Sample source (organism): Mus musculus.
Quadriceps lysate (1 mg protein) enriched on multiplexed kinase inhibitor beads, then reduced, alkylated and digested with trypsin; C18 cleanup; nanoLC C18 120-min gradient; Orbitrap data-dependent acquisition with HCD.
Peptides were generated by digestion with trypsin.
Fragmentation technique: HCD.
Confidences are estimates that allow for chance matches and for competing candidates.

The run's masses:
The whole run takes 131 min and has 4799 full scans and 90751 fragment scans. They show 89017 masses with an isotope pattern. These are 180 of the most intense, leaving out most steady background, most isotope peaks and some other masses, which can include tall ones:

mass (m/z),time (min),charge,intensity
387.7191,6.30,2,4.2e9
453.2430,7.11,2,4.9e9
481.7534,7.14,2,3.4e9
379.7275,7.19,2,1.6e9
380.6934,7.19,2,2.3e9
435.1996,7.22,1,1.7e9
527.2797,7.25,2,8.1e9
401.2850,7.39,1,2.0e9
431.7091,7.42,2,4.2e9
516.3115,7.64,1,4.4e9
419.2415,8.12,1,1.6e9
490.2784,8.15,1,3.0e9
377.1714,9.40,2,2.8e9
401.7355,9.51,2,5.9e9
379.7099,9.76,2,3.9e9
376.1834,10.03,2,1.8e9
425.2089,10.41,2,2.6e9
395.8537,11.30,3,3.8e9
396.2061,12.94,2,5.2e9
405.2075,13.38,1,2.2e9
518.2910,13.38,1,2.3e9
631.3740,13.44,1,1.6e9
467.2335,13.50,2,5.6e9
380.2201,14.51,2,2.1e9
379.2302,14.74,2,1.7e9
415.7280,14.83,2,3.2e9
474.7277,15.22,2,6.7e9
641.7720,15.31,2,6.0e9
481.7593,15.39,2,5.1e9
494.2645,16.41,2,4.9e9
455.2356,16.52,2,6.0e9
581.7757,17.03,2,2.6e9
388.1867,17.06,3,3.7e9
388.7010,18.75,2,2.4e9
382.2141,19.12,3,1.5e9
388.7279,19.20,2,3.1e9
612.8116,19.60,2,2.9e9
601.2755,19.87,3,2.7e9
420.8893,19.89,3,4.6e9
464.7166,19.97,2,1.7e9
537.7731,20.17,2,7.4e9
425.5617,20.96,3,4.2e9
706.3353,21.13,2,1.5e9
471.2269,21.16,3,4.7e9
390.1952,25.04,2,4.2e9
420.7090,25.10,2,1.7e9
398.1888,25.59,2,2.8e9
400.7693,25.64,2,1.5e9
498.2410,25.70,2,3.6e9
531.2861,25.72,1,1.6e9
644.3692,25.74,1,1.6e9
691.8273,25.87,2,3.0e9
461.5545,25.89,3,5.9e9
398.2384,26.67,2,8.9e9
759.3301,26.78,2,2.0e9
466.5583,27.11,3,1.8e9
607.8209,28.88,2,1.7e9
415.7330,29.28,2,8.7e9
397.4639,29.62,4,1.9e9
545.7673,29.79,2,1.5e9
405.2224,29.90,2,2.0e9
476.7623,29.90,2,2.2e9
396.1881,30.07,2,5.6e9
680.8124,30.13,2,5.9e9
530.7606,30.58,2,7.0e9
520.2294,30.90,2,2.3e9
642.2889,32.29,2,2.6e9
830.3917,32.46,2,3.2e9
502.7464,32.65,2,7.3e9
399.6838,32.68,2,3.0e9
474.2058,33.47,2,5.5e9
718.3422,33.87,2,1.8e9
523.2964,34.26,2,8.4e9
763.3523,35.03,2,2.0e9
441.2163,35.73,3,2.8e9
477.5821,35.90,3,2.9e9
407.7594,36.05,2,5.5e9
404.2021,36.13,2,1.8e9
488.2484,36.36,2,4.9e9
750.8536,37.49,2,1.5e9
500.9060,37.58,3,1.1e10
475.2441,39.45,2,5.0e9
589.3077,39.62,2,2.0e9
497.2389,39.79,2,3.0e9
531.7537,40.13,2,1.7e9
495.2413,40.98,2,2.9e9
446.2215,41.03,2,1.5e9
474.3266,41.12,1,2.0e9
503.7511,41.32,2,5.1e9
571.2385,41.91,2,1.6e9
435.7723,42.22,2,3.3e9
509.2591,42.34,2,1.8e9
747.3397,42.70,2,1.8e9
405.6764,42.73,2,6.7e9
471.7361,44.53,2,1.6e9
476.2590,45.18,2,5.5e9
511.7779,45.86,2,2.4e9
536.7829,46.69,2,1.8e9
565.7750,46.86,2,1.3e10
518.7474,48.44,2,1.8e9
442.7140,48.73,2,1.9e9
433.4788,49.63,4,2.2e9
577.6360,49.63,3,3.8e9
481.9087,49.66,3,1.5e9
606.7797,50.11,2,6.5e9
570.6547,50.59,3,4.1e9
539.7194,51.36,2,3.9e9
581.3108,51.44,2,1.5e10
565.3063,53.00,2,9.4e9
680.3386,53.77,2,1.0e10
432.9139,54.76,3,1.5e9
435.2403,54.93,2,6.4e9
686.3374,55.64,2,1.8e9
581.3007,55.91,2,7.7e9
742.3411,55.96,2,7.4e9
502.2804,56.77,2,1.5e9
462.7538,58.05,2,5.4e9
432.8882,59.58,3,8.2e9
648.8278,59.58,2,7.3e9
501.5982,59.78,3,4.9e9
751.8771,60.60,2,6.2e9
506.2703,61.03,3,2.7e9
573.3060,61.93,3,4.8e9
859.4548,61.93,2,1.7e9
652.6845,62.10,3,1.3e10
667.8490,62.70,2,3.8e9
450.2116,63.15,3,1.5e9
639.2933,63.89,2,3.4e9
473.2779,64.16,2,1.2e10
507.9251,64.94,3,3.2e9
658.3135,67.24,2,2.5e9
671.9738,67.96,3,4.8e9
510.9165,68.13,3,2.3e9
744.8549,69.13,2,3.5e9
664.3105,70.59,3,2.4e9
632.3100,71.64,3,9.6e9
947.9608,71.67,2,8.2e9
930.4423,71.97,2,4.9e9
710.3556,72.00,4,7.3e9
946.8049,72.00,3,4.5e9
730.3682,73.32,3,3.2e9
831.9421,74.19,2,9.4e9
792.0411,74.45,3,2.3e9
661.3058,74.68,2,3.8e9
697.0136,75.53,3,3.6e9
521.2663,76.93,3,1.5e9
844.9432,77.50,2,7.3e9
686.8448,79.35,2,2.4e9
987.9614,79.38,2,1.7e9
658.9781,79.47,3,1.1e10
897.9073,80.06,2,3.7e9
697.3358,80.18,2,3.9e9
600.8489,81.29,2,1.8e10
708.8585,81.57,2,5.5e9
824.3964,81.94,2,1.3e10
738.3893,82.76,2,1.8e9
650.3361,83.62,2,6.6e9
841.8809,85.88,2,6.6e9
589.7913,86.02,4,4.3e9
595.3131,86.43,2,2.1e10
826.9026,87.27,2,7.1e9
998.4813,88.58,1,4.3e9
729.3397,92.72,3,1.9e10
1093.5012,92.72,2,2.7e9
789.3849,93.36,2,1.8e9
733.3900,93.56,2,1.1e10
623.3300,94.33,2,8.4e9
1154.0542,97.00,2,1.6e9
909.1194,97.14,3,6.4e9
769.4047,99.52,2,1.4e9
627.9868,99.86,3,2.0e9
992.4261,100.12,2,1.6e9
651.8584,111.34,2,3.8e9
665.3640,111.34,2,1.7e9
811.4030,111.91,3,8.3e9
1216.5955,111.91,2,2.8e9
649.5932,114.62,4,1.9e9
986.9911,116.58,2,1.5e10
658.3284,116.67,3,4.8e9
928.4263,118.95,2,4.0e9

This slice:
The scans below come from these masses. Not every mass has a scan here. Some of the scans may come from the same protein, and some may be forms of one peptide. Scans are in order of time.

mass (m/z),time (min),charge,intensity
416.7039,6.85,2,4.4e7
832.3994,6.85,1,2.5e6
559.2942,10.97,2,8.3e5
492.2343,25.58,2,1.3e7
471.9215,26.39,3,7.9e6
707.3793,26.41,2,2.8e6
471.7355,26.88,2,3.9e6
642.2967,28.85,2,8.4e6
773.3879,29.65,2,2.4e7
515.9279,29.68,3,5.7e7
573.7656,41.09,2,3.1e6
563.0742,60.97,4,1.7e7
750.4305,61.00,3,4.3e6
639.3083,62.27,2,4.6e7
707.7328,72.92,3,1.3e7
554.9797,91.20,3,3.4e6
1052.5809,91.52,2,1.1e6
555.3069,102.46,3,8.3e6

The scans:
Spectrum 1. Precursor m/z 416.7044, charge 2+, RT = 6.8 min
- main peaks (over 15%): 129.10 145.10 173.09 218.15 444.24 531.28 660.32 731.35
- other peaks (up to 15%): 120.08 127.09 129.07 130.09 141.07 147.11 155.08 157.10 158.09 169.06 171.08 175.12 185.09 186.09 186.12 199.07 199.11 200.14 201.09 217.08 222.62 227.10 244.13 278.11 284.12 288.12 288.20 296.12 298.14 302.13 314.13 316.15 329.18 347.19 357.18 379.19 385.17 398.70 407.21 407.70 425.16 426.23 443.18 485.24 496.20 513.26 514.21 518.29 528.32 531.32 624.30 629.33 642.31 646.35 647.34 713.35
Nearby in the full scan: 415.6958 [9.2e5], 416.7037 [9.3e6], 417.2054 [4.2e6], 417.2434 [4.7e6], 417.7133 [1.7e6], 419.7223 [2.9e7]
Peak annotations: [(147.11, "y1"), (218.15, "y2"), (347.19, "y3"), (444.24, "y4"), (222.62, "y4++"), (531.28, "y5"), (660.32, "y6"), (731.35, "y7"), (173.09, "b2"), (302.13, "b3"), (129.10, "y1-H2O"), (130.09, "y1-NH3"), (200.14, "y2-H2O"), (329.18, "y3-H2O"), (426.23, "y4-H2O"), (513.26, "y5-H2O"), (642.31, "y6-H2O"), (713.35, "y7-H2O"), (357.18, "y7-H2O++"), (155.08, "b2-H2O"), (284.12, "b3-H2O"), (145.10, "a2"), (407.70, "p-H2O++"), (157.10, "int(SP-CO)"), (185.09, "int(SP)"), (199.07, "int(ES-H2O)"), (199.11, "int(PE-CO)"), (201.09, "int(AE)"), (217.08, "int(ES)"), (227.10, "int(PE)"), (288.12, "int(AES)"), (296.12, "int(ESP-H2O)"), (298.14, "int(PEA)"), (314.13, "int(ESP)"), (385.17, "int(AESP)"), (443.18, "int(ESPE)")]
Top candidate: TAESPEAK (0.99)

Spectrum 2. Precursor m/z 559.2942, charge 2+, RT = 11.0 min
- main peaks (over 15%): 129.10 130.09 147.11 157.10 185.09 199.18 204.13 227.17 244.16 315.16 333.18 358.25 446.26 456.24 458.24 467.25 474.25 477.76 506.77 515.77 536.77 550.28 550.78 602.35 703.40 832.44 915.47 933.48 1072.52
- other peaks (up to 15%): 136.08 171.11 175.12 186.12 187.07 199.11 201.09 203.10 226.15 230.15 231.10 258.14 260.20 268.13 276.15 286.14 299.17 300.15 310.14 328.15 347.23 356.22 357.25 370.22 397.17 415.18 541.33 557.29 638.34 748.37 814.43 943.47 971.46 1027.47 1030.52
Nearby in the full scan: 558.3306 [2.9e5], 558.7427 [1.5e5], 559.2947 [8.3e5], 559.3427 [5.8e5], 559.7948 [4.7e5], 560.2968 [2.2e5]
Peak annotations: [(147.11, "y1"), (276.15, "y2"), (474.25, "y4"), (602.35, "y5"), (703.40, "y6"), (832.44, "y7"), (933.48, "y8"), (467.25, "y8++"), (515.77, "y9++"), (185.09, "b2"), (286.14, "b3"), (415.18, "b4"), (971.46, "b9"), (129.10, "y1-H2O"), (130.09, "y1-NH3"), (456.24, "y4-H2O"), (814.43, "y7-H2O"), (915.47, "y8-H2O"), (458.24, "y8-H2O++"), (506.77, "y9-H2O++"), (268.13, "b3-H2O"), (397.17, "b4-H2O"), (157.10, "a2"), (258.14, "a3"), (943.47, "a9"), (550.28, "p-H2O++"), (171.11, "int(PT-CO)"), (199.11, "int(PT)"), (203.10, "int(TE-CO)"), (226.15, "int(KP)"), (230.15, "int(TK)"), (231.10, "int(TE)"), (310.14, "int(PTE-H2O)"), (328.15, "int(PTE)"), (557.29, "int(PTETK)")]
Top candidate: SPTETKPTEK (0.90)

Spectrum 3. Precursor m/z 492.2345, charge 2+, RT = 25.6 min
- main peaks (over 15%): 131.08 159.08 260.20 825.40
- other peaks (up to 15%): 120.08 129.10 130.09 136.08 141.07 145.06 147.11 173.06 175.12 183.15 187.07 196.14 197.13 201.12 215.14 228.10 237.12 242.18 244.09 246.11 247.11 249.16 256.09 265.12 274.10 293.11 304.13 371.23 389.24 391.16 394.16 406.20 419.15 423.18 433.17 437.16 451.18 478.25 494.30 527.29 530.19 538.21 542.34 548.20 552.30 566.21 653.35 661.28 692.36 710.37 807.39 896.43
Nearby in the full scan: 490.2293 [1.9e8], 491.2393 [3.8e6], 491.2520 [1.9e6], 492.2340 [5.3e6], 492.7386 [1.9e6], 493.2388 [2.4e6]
Peak annotations: [(147.11, "y1"), (260.20, "y2"), (389.24, "y3"), (552.30, "y4"), (653.35, "y5"), (710.37, "y6"), (825.40, "y7"), (896.43, "y8"), (159.08, "b2"), (274.10, "b3"), (129.10, "y1-H2O"), (130.09, "y1-NH3"), (242.18, "y2-H2O"), (371.23, "y3-H2O"), (692.36, "y6-H2O"), (807.39, "y7-H2O"), (141.07, "b2-H2O"), (256.09, "b3-H2O"), (131.08, "a2"), (246.11, "a3"), (145.06, "int(DG-CO)"), (173.06, "int(DG)"), (187.07, "int(AD)"), (237.12, "int(TY-CO)"), (244.09, "int(ADG)"), (247.11, "int(TY-H2O)"), (265.12, "int(TY)"), (293.11, "int(YE)"), (394.16, "int(TYE)"), (406.20, "int(YEL)"), (437.16, "int(DGTY)"), (451.18, "int(GTYE)"), (136.08, "immonium Y")]
Top candidate: SADGTYELK (0.99)

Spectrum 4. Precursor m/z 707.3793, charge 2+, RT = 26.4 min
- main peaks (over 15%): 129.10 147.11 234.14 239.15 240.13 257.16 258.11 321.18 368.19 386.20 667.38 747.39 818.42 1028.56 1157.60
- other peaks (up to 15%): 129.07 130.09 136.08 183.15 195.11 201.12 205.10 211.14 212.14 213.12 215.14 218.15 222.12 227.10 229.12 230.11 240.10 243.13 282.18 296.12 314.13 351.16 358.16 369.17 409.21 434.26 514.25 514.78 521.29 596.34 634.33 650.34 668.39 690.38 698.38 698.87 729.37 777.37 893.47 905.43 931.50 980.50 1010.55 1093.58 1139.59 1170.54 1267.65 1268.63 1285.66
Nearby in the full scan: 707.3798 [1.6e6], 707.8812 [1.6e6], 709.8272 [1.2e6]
Peak annotations: [(147.11, "y1"), (234.14, "y2"), (321.18, "y3"), (434.26, "y4"), (521.29, "y5"), (747.39, "y7"), (818.42, "y8"), (931.50, "y9"), (1028.56, "y10"), (514.78, "y10++"), (1157.60, "y11"), (1285.66, "y12"), (257.16, "b2"), (386.20, "b3"), (596.34, "b5"), (667.38, "b6"), (893.47, "b8"), (980.50, "b9"), (1093.58, "b10"), (1267.65, "b12"), (634.33, "b12++"), (129.10, "y1-H2O"), (130.09, "y1-NH3"), (729.37, "y7-H2O"), (1010.55, "y10-H2O"), (1139.59, "y11-H2O"), (1268.63, "y12-NH3"), (239.15, "b2-H2O"), (240.13, "b2-NH3"), (368.19, "b3-H2O"), (369.17, "b3-NH3"), (698.38, "p-H2O++"), (698.87, "p-NH3++"), (183.15, "int(PI-CO)"), (201.12, "int(SI)"), (211.14, "int(PI)"), (227.10, "int(EP)"), (230.11, "int(QE-CO)"), (240.10, "int(QE-H2O)"), (258.11, "int(QE)"), (282.18, "int(PIA)"), (296.12, "int(PES-H2O)"), (314.13, "int(PES)"), (514.25, "int(PESIS)")]
Top candidate: KQEPIAPESISSK (0.99)

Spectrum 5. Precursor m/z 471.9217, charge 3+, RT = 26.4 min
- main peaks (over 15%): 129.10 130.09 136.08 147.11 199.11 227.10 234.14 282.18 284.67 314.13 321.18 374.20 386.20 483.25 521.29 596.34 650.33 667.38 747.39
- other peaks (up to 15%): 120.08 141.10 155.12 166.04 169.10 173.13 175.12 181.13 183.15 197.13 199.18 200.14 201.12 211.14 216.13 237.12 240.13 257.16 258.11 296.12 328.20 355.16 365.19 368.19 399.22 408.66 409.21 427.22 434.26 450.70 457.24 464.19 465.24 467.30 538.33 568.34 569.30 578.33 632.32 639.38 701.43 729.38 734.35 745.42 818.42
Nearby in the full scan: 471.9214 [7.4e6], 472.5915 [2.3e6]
The same neutral mass as scan 4, at another charge and at about the same time. Recurring here: scan 4's b6, y1, y2, y3, y4, y5, y7 and y8.
Peak annotations: [(147.11, "y1"), (234.14, "y2"), (321.18, "y3"), (434.26, "y4"), (521.29, "y5"), (650.33, "y6"), (747.39, "y7"), (374.20, "y7++"), (818.42, "y8"), (257.16, "b2"), (386.20, "b3"), (483.25, "b4"), (596.34, "b5"), (667.38, "b6"), (129.10, "y1-H2O"), (130.09, "y1-NH3"), (216.13, "y2-H2O"), (632.32, "y6-H2O"), (729.38, "y7-H2O"), (365.19, "y7-H2O++"), (240.13, "b2-NH3"), (120.08, "b2-H2O++"), (368.19, "b3-H2O"), (465.24, "b4-H2O"), (578.33, "b5-H2O"), (568.34, "a5"), (639.38, "a6"), (141.10, "int(AP-CO)"), (169.10, "int(AP)"), (173.13, "int(SI-CO)"), (183.15, "int(PI-CO)"), (199.11, "int(EP-CO)"), (201.12, "int(SI)"), (211.14, "int(PI)"), (227.10, "int(EP)"), (258.11, "int(QE)"), (282.18, "int(PIA)"), (296.12, "int(PES-H2O)"), (314.13, "int(PES)"), (355.16, "int(QEP)"), (427.22, "int(PESI)")]
Top candidate: KQEPIAPESISSK (0.99)

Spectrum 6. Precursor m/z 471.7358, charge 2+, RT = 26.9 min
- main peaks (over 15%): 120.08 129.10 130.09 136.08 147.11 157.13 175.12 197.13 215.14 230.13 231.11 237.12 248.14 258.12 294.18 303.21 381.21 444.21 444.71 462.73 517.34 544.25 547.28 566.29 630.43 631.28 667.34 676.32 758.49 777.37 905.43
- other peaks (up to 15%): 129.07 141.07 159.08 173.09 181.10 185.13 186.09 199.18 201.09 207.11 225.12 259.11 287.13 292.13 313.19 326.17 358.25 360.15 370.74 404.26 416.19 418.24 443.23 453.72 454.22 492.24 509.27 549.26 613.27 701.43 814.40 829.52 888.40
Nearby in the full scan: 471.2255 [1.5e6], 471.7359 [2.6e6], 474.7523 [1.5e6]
Peak annotations: [(147.11, "y1"), (294.18, "y2"), (381.21, "y3"), (509.27, "y4"), (566.29, "y5"), (667.34, "y6"), (129.10, "y1-H2O"), (130.09, "y1-NH3"), (492.24, "y4-NH3"), (549.26, "y5-NH3"), (258.12, "b2-H2O"), (259.11, "b2-NH3"), (360.15, "b3-NH3"), (416.19, "b4-H2O"), (544.25, "b5-H2O"), (631.28, "b6-H2O"), (248.14, "a2"), (462.73, "p-H2O++"), (287.13, "int(TGQ)"), (120.08, "immonium F")]
Top candidate: QFTGQSFK (0.99)

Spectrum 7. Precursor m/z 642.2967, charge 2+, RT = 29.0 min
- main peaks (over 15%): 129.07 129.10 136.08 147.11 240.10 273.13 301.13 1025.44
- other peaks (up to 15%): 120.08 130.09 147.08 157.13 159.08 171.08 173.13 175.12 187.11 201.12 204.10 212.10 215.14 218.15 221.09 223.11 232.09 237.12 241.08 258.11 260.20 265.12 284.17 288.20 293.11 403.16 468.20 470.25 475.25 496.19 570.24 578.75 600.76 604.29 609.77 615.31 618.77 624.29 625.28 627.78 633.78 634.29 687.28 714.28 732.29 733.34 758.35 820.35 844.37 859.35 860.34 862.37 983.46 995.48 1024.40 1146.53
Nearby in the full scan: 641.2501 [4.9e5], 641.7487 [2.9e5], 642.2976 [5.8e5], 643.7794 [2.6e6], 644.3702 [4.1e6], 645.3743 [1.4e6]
Peak annotations: [(147.11, "y1"), (260.20, "y2"), (983.46, "y9"), (1146.53, "y10"), (301.13, "b2"), (732.29, "b7"), (1024.40, "b9"), (129.10, "y1-H2O"), (130.09, "y1-NH3"), (714.28, "b7-H2O"), (273.13, "a2"), (633.78, "p-NH3++"), (136.08, "immonium Y"), (634.29, "p-NH3++ 13C")]
Top candidate: HYSADGTYELK (0.99)

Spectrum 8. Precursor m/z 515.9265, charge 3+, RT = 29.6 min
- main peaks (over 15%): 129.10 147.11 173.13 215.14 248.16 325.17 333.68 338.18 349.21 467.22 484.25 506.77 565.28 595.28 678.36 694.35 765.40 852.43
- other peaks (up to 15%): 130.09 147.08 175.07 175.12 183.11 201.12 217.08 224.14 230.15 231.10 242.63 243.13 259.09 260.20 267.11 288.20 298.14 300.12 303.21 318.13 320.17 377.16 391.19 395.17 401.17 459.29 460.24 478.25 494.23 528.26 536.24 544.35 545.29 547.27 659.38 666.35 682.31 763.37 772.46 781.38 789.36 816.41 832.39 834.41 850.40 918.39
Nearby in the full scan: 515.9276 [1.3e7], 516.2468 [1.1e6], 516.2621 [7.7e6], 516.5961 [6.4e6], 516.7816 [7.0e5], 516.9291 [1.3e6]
Peak annotations: [(147.11, "y1"), (248.16, "y2"), (349.21, "y3"), (478.25, "y4"), (565.28, "y5"), (678.36, "y6"), (765.40, "y7"), (852.43, "y8"), (201.12, "b2"), (338.18, "b3"), (467.22, "b4"), (595.28, "b5"), (298.14, "b5++"), (694.35, "b6"), (781.38, "b7"), (391.19, "b7++"), (129.10, "y1-H2O"), (130.09, "y1-NH3"), (230.15, "y2-H2O"), (460.24, "y4-H2O"), (547.27, "y5-H2O"), (834.41, "y8-H2O"), (183.11, "b2-H2O"), (320.17, "b3-H2O"), (763.37, "b7-H2O"), (850.40, "b8-H2O"), (173.13, "a2"), (666.35, "a6"), (147.08, "int(SS-CO)"), (175.07, "int(SS)"), (217.08, "int(SE)"), (231.10, "int(ET)"), (267.11, "int(HE)"), (300.12, "int(SET-H2O)"), (318.13, "int(SET)"), (377.16, "int(HEQ-H2O)"), (395.17, "int(HEQ)"), (494.23, "int(HEQV)")]
Top candidate: SIHEQVSSISETTK (0.99)

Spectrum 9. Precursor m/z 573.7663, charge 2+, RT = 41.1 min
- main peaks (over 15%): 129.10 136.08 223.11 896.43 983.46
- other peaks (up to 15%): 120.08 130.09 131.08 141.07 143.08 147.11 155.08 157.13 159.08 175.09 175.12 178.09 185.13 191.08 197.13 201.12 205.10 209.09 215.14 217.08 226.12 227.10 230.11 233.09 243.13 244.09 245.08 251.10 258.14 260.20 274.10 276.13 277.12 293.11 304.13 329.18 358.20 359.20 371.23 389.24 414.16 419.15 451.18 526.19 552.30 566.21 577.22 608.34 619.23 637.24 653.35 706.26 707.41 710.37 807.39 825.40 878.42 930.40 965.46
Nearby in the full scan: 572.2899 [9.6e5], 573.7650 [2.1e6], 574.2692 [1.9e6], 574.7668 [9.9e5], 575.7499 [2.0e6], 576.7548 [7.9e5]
Against scan 7, the neutral mass is about 137.06 Da lighter. Recurring here: scan 7's y1, y2 and y9.
Peak annotations: [(147.11, "y1"), (260.20, "y2"), (389.24, "y3"), (552.30, "y4"), (653.35, "y5"), (710.37, "y6"), (825.40, "y7"), (896.43, "y8"), (983.46, "y9"), (251.10, "b2"), (129.10, "y1-H2O"), (130.09, "y1-NH3"), (371.23, "y3-H2O"), (807.39, "y7-H2O"), (878.42, "y8-H2O"), (965.46, "y9-H2O"), (233.09, "b2-H2O"), (304.13, "b3-H2O"), (419.15, "b4-H2O"), (577.22, "b6-H2O"), (223.11, "a2"), (131.08, "int(SA-CO)"), (141.07, "int(SA-H2O)"), (159.08, "int(SA)"), (215.14, "int(EL-CO)"), (243.13, "int(EL)"), (244.09, "int(ADG)"), (274.10, "int(SAD)"), (293.11, "int(YE)"), (451.18, "int(GTYE)"), (136.08, "immonium Y")]
Top candidate: YSADGTYELK (0.99)

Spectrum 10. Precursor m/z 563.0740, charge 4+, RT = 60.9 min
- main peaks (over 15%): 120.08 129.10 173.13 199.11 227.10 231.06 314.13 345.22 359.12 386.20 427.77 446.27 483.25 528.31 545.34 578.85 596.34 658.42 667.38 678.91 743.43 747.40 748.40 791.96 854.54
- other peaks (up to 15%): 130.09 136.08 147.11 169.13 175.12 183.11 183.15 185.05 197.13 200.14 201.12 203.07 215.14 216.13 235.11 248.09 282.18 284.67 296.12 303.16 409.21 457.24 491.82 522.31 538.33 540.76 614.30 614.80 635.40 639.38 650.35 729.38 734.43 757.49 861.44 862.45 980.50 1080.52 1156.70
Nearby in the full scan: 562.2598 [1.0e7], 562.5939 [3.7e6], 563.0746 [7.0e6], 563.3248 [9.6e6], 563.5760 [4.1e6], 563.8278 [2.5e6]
Against scan 4, this peptide measures about 835.52 Da heavier. The peaks in common include that scan's b3, b5, b6 and b9. Moved by the same mass: scan 4's y3 to 1156.70 (y11 here).
Peak annotations: [(175.12, "y1"), (345.22, "y3"), (446.27, "y4"), (545.34, "y5"), (658.42, "y6"), (757.49, "y7"), (854.54, "y8"), (427.77, "y8++"), (491.82, "y9++"), (1156.70, "y11"), (578.85, "y11++"), (635.40, "y12++"), (678.91, "y13++"), (743.43, "y14++"), (791.96, "y15++"), (528.31, "y15+++"), (386.20, "b3"), (483.25, "b4"), (596.34, "b5"), (667.38, "b6"), (980.50, "b9"), (734.43, "y14-H2O++"), (120.08, "b2-H2O++"), (650.35, "b6-NH3"), (747.40, "b7-NH3"), (639.38, "a6"), (169.13, "int(PV-CO)"), (173.13, "int(SI-CO)"), (183.11, "int(SI-H2O)"), (197.13, "int(PV)"), (199.11, "int(EP-CO)"), (201.12, "int(SI)"), (216.13, "int(SK)"), (227.10, "int(EP)"), (282.18, "int(PIA)"), (296.12, "int(PES-H2O)"), (303.16, "int(SSK)"), (314.13, "int(PES)")]
Top candidate: KQEPIAPESISSKPVIVTGLR (0.99)

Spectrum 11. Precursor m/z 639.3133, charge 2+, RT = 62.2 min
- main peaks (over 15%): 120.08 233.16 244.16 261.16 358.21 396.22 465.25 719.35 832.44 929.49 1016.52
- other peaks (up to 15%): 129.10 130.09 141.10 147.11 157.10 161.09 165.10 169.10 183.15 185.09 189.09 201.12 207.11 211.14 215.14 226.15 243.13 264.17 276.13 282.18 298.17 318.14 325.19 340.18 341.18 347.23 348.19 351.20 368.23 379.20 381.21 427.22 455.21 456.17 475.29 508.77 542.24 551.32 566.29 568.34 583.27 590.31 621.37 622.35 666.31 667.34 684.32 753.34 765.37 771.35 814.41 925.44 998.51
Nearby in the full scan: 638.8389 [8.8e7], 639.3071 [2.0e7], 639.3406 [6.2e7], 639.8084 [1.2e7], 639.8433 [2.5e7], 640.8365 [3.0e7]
Relative to scan 6, the neutral mass is about 335.16 Da heavier. Recurring here: scan 6's y1, y3, y5 and y6.
Peak annotations: [(147.11, "y1"), (381.21, "y3"), (566.29, "y5"), (667.34, "y6"), (814.41, "y7"), (189.09, "b2"), (129.10, "y1-H2O"), (130.09, "y1-NH3"), (925.44, "y8-NH3"), (318.14, "b3-H2O"), (161.09, "a2"), (120.08, "immonium F")]
Top candidate: TSFQFTGQSFK (0.90)
Probable co-eluting peptide: FISPLEDQTVK, 2+, precursor 638.84. Ions: b2 261.16, y3 347.23, b3 348.19, y4 475.29, y5 590.31, y6 719.35, y7 832.44, y8 929.49, y9 1016.52

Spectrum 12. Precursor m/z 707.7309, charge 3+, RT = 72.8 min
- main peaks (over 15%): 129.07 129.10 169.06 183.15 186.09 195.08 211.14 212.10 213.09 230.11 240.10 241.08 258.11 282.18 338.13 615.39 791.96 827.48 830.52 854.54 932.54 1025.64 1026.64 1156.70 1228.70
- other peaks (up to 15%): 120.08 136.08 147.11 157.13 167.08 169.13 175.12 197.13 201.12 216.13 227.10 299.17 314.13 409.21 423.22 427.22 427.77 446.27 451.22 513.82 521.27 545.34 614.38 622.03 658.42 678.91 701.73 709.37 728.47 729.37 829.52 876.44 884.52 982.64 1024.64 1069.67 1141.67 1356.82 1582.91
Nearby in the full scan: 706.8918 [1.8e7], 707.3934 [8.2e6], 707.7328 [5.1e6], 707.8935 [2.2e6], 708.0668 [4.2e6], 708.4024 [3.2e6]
Against scan 10, this peptide measures about 128.10 Da lighter. Recurring here: that scan's y4, y5, y6, y8, y8++, y11, y13++ and y15++. Shifted by that mass: scan 10's b3 to 258.11 (b2 here).
Peak annotations: [(175.12, "y1"), (446.27, "y4"), (545.34, "y5"), (658.42, "y6"), (854.54, "y8"), (427.77, "y8++"), (982.64, "y9"), (1069.67, "y10"), (1156.70, "y11"), (1356.82, "y13"), (678.91, "y13++"), (1582.91, "y15"), (791.96, "y15++"), (827.48, "y16++"), (932.54, "y18++"), (622.03, "y18+++"), (258.11, "b2"), (240.10, "b2-H2O"), (241.08, "b2-NH3"), (338.13, "b3-NH3"), (451.22, "b4-NH3"), (521.27, "b5-H2O"), (230.11, "a2"), (701.73, "p-H2O+++"), (169.13, "int(PV-CO)"), (183.15, "int(PI-CO)"), (197.13, "int(PV)"), (201.12, "int(SI)"), (211.14, "int(PI)"), (216.13, "int(SK)"), (227.10, "int(EP)"), (282.18, "int(PIA)"), (314.13, "int(PES)"), (427.22, "int(PESI)")]
Top candidate: QEPIAPESISSKPVIVTGLR (0.99)

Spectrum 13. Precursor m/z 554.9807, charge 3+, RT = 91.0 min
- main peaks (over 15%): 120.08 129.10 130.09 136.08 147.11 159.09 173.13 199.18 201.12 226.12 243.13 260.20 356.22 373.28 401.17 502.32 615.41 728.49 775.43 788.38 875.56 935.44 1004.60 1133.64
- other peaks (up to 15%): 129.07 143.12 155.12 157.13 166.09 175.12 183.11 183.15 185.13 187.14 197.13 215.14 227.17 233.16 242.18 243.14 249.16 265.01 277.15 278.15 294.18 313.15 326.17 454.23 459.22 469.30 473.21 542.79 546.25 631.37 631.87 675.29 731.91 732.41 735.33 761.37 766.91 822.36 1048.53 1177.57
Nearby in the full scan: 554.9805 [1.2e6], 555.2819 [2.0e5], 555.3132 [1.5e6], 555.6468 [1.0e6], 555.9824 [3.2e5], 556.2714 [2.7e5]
Peak annotations: [(147.11, "y1"), (260.20, "y2"), (373.28, "y3"), (187.14, "y3++"), (502.32, "y4"), (615.41, "y5"), (728.49, "y6"), (875.56, "y7"), (1004.60, "y8"), (1133.64, "y9"), (631.37, "y10++"), (731.91, "y12++"), (775.43, "y13++"), (201.12, "b2"), (788.38, "b7"), (935.44, "b8"), (1048.53, "b9"), (129.10, "y1-H2O"), (130.09, "y1-NH3"), (242.18, "y2-H2O"), (766.91, "y13-NH3++"), (183.11, "b2-H2O"), (459.22, "b8-H2O++"), (173.13, "a2"), (199.18, "int(IL-CO)"), (215.14, "int(LE-CO)"), (227.17, "int(IL)"), (243.13, "int(LE)"), (243.14, "int(NK)"), (356.22, "int(ILE)"), (469.30, "int(ILEI)"), (120.08, "immonium F"), (631.87, "y10++ 13C"), (732.41, "y12++ 13C")]
Top candidate: LSSNKEEFILEILK (0.99)

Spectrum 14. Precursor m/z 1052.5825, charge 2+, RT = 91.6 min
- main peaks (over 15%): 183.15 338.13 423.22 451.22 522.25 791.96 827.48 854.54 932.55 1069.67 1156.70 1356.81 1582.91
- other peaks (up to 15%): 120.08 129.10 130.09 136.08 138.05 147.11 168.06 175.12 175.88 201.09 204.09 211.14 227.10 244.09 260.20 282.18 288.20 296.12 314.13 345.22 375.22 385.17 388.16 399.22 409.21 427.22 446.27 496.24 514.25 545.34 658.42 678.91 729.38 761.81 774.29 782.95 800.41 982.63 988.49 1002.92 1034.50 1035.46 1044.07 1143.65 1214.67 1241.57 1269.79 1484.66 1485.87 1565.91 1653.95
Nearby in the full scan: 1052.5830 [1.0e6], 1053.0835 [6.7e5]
Compared with scan 12, the neutral mass is about 17.02 Da lighter. The peaks in common include that scan's y10, y11, y13, y13++, y15, y15++, y16++ and y18++.
Peak annotations: [(175.12, "y1"), (288.20, "y2"), (345.22, "y3"), (446.27, "y4"), (545.34, "y5"), (658.42, "y6"), (854.54, "y8"), (982.63, "y9"), (1069.67, "y10"), (1156.70, "y11"), (1269.79, "y12"), (1356.81, "y13"), (678.91, "y13++"), (1582.91, "y15"), (791.96, "y15++"), (1653.95, "y16"), (827.48, "y16++"), (932.55, "y18++"), (338.13, "b3"), (451.22, "b4"), (522.25, "b5"), (782.95, "y15-H2O++"), (423.22, "a4"), (1044.07, "p-NH3++"), (183.15, "int(PI-CO)"), (211.14, "int(PI)"), (227.10, "int(EP)"), (282.18, "int(PIA)"), (296.12, "int(PES-H2O)"), (314.13, "int(PES)"), (385.17, "int(APES)"), (427.22, "int(PESI)"), (514.25, "int(PESIS)")]
Top candidate: [Gln->pyro-Glu]-QEPIAPESISSKPVIVTGLR (0.99)

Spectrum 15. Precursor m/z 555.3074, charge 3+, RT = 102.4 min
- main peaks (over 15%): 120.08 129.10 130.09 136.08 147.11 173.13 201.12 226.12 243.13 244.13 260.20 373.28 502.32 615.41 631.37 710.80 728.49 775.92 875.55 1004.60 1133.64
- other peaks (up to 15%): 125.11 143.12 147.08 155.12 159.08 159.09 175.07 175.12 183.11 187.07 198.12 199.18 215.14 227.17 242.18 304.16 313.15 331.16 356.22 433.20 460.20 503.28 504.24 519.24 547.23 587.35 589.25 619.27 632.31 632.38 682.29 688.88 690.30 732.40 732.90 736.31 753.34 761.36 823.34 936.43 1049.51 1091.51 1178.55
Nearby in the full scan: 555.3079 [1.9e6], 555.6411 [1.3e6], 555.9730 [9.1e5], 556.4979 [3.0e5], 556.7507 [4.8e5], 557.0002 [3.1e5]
Relative to scan 13, this peptide measures about 0.98 Da heavier. The peaks in common include scan 13's y3, y4, y5, y6, y7, y8, y9 and y10++. Moved by the same mass, divided by the ion's charge: that scan's b8 to 936.43, b9 to 1049.51, y12++ to 732.40, y13++ to 775.92.
Peak annotations: [(147.11, "y1"), (260.20, "y2"), (373.28, "y3"), (502.32, "y4"), (615.41, "y5"), (728.49, "y6"), (875.55, "y7"), (1004.60, "y8"), (1133.64, "y9"), (631.37, "y10++"), (688.88, "y11++"), (732.40, "y12++"), (775.92, "y13++"), (201.12, "b2"), (936.43, "b8"), (1049.51, "b9"), (129.10, "y1-H2O"), (130.09, "y1-NH3"), (242.18, "y2-H2O"), (183.11, "b2-H2O"), (460.20, "b8-NH3++"), (173.13, "a2"), (147.08, "int(SS-CO)"), (175.07, "int(SS)"), (199.18, "int(IL-CO)"), (215.14, "int(LE-CO)"), (227.17, "int(IL)"), (243.13, "int(LE)"), (244.13, "int(N[Deamidated]K)"), (313.15, "int(SN[Deamidated]K-H2O)"), (331.16, "int(SN[Deamidated]K)"), (356.22, "int(ILE)"), (503.28, "int(EFIL)"), (519.24, "int(EEFI)"), (120.08, "immonium F"), (732.90, "y12++ 13C")]
Top candidate: LSSN[Deamidated]KEEFILEILK (0.99)

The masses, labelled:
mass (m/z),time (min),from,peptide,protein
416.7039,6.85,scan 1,TAESPEAK,Ttn
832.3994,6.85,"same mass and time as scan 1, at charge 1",TAESPEAK,Ttn
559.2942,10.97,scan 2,SPTETKPTEK,Ttn
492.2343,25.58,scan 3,SADGTYELK,Ttn
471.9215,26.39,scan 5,KQEPIAPESISSK,Ttn
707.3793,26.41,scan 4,KQEPIAPESISSK,Ttn
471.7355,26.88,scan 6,QFTGQSFK,Ttn
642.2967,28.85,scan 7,HYSADGTYELK,Ttn
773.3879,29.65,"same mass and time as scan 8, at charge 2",SIHEQVSSISETTK,Ttn
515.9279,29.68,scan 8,SIHEQVSSISETTK,Ttn
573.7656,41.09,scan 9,YSADGTYELK,Ttn
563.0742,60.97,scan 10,KQEPIAPESISSKPVIVTGLR,Ttn
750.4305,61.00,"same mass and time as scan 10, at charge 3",KQEPIAPESISSKPVIVTGLR,Ttn
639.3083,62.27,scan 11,TSFQFTGQSFK,Ttn
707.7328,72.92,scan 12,QEPIAPESISSKPVIVTGLR,Ttn
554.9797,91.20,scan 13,LSSNKEEFILEILK,Ttn
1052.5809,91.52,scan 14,[Gln->pyro-Glu]-QEPIAPESISSKPVIVTGLR,Ttn
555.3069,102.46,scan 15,LSSN[Deamidated]KEEFILEILK,Ttn

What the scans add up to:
- Scans 1, 2, 3, 4, 5, 6, 7, 8, 9, 10, 11, 12, 13, 14 and 15: 12 peptides of Titin (Ttn, A2ASS6). These scans cover residues 34488-34497, 34556-34566, 34591-34615, 34620-34648 and 34689-34702 of its 35213 residues.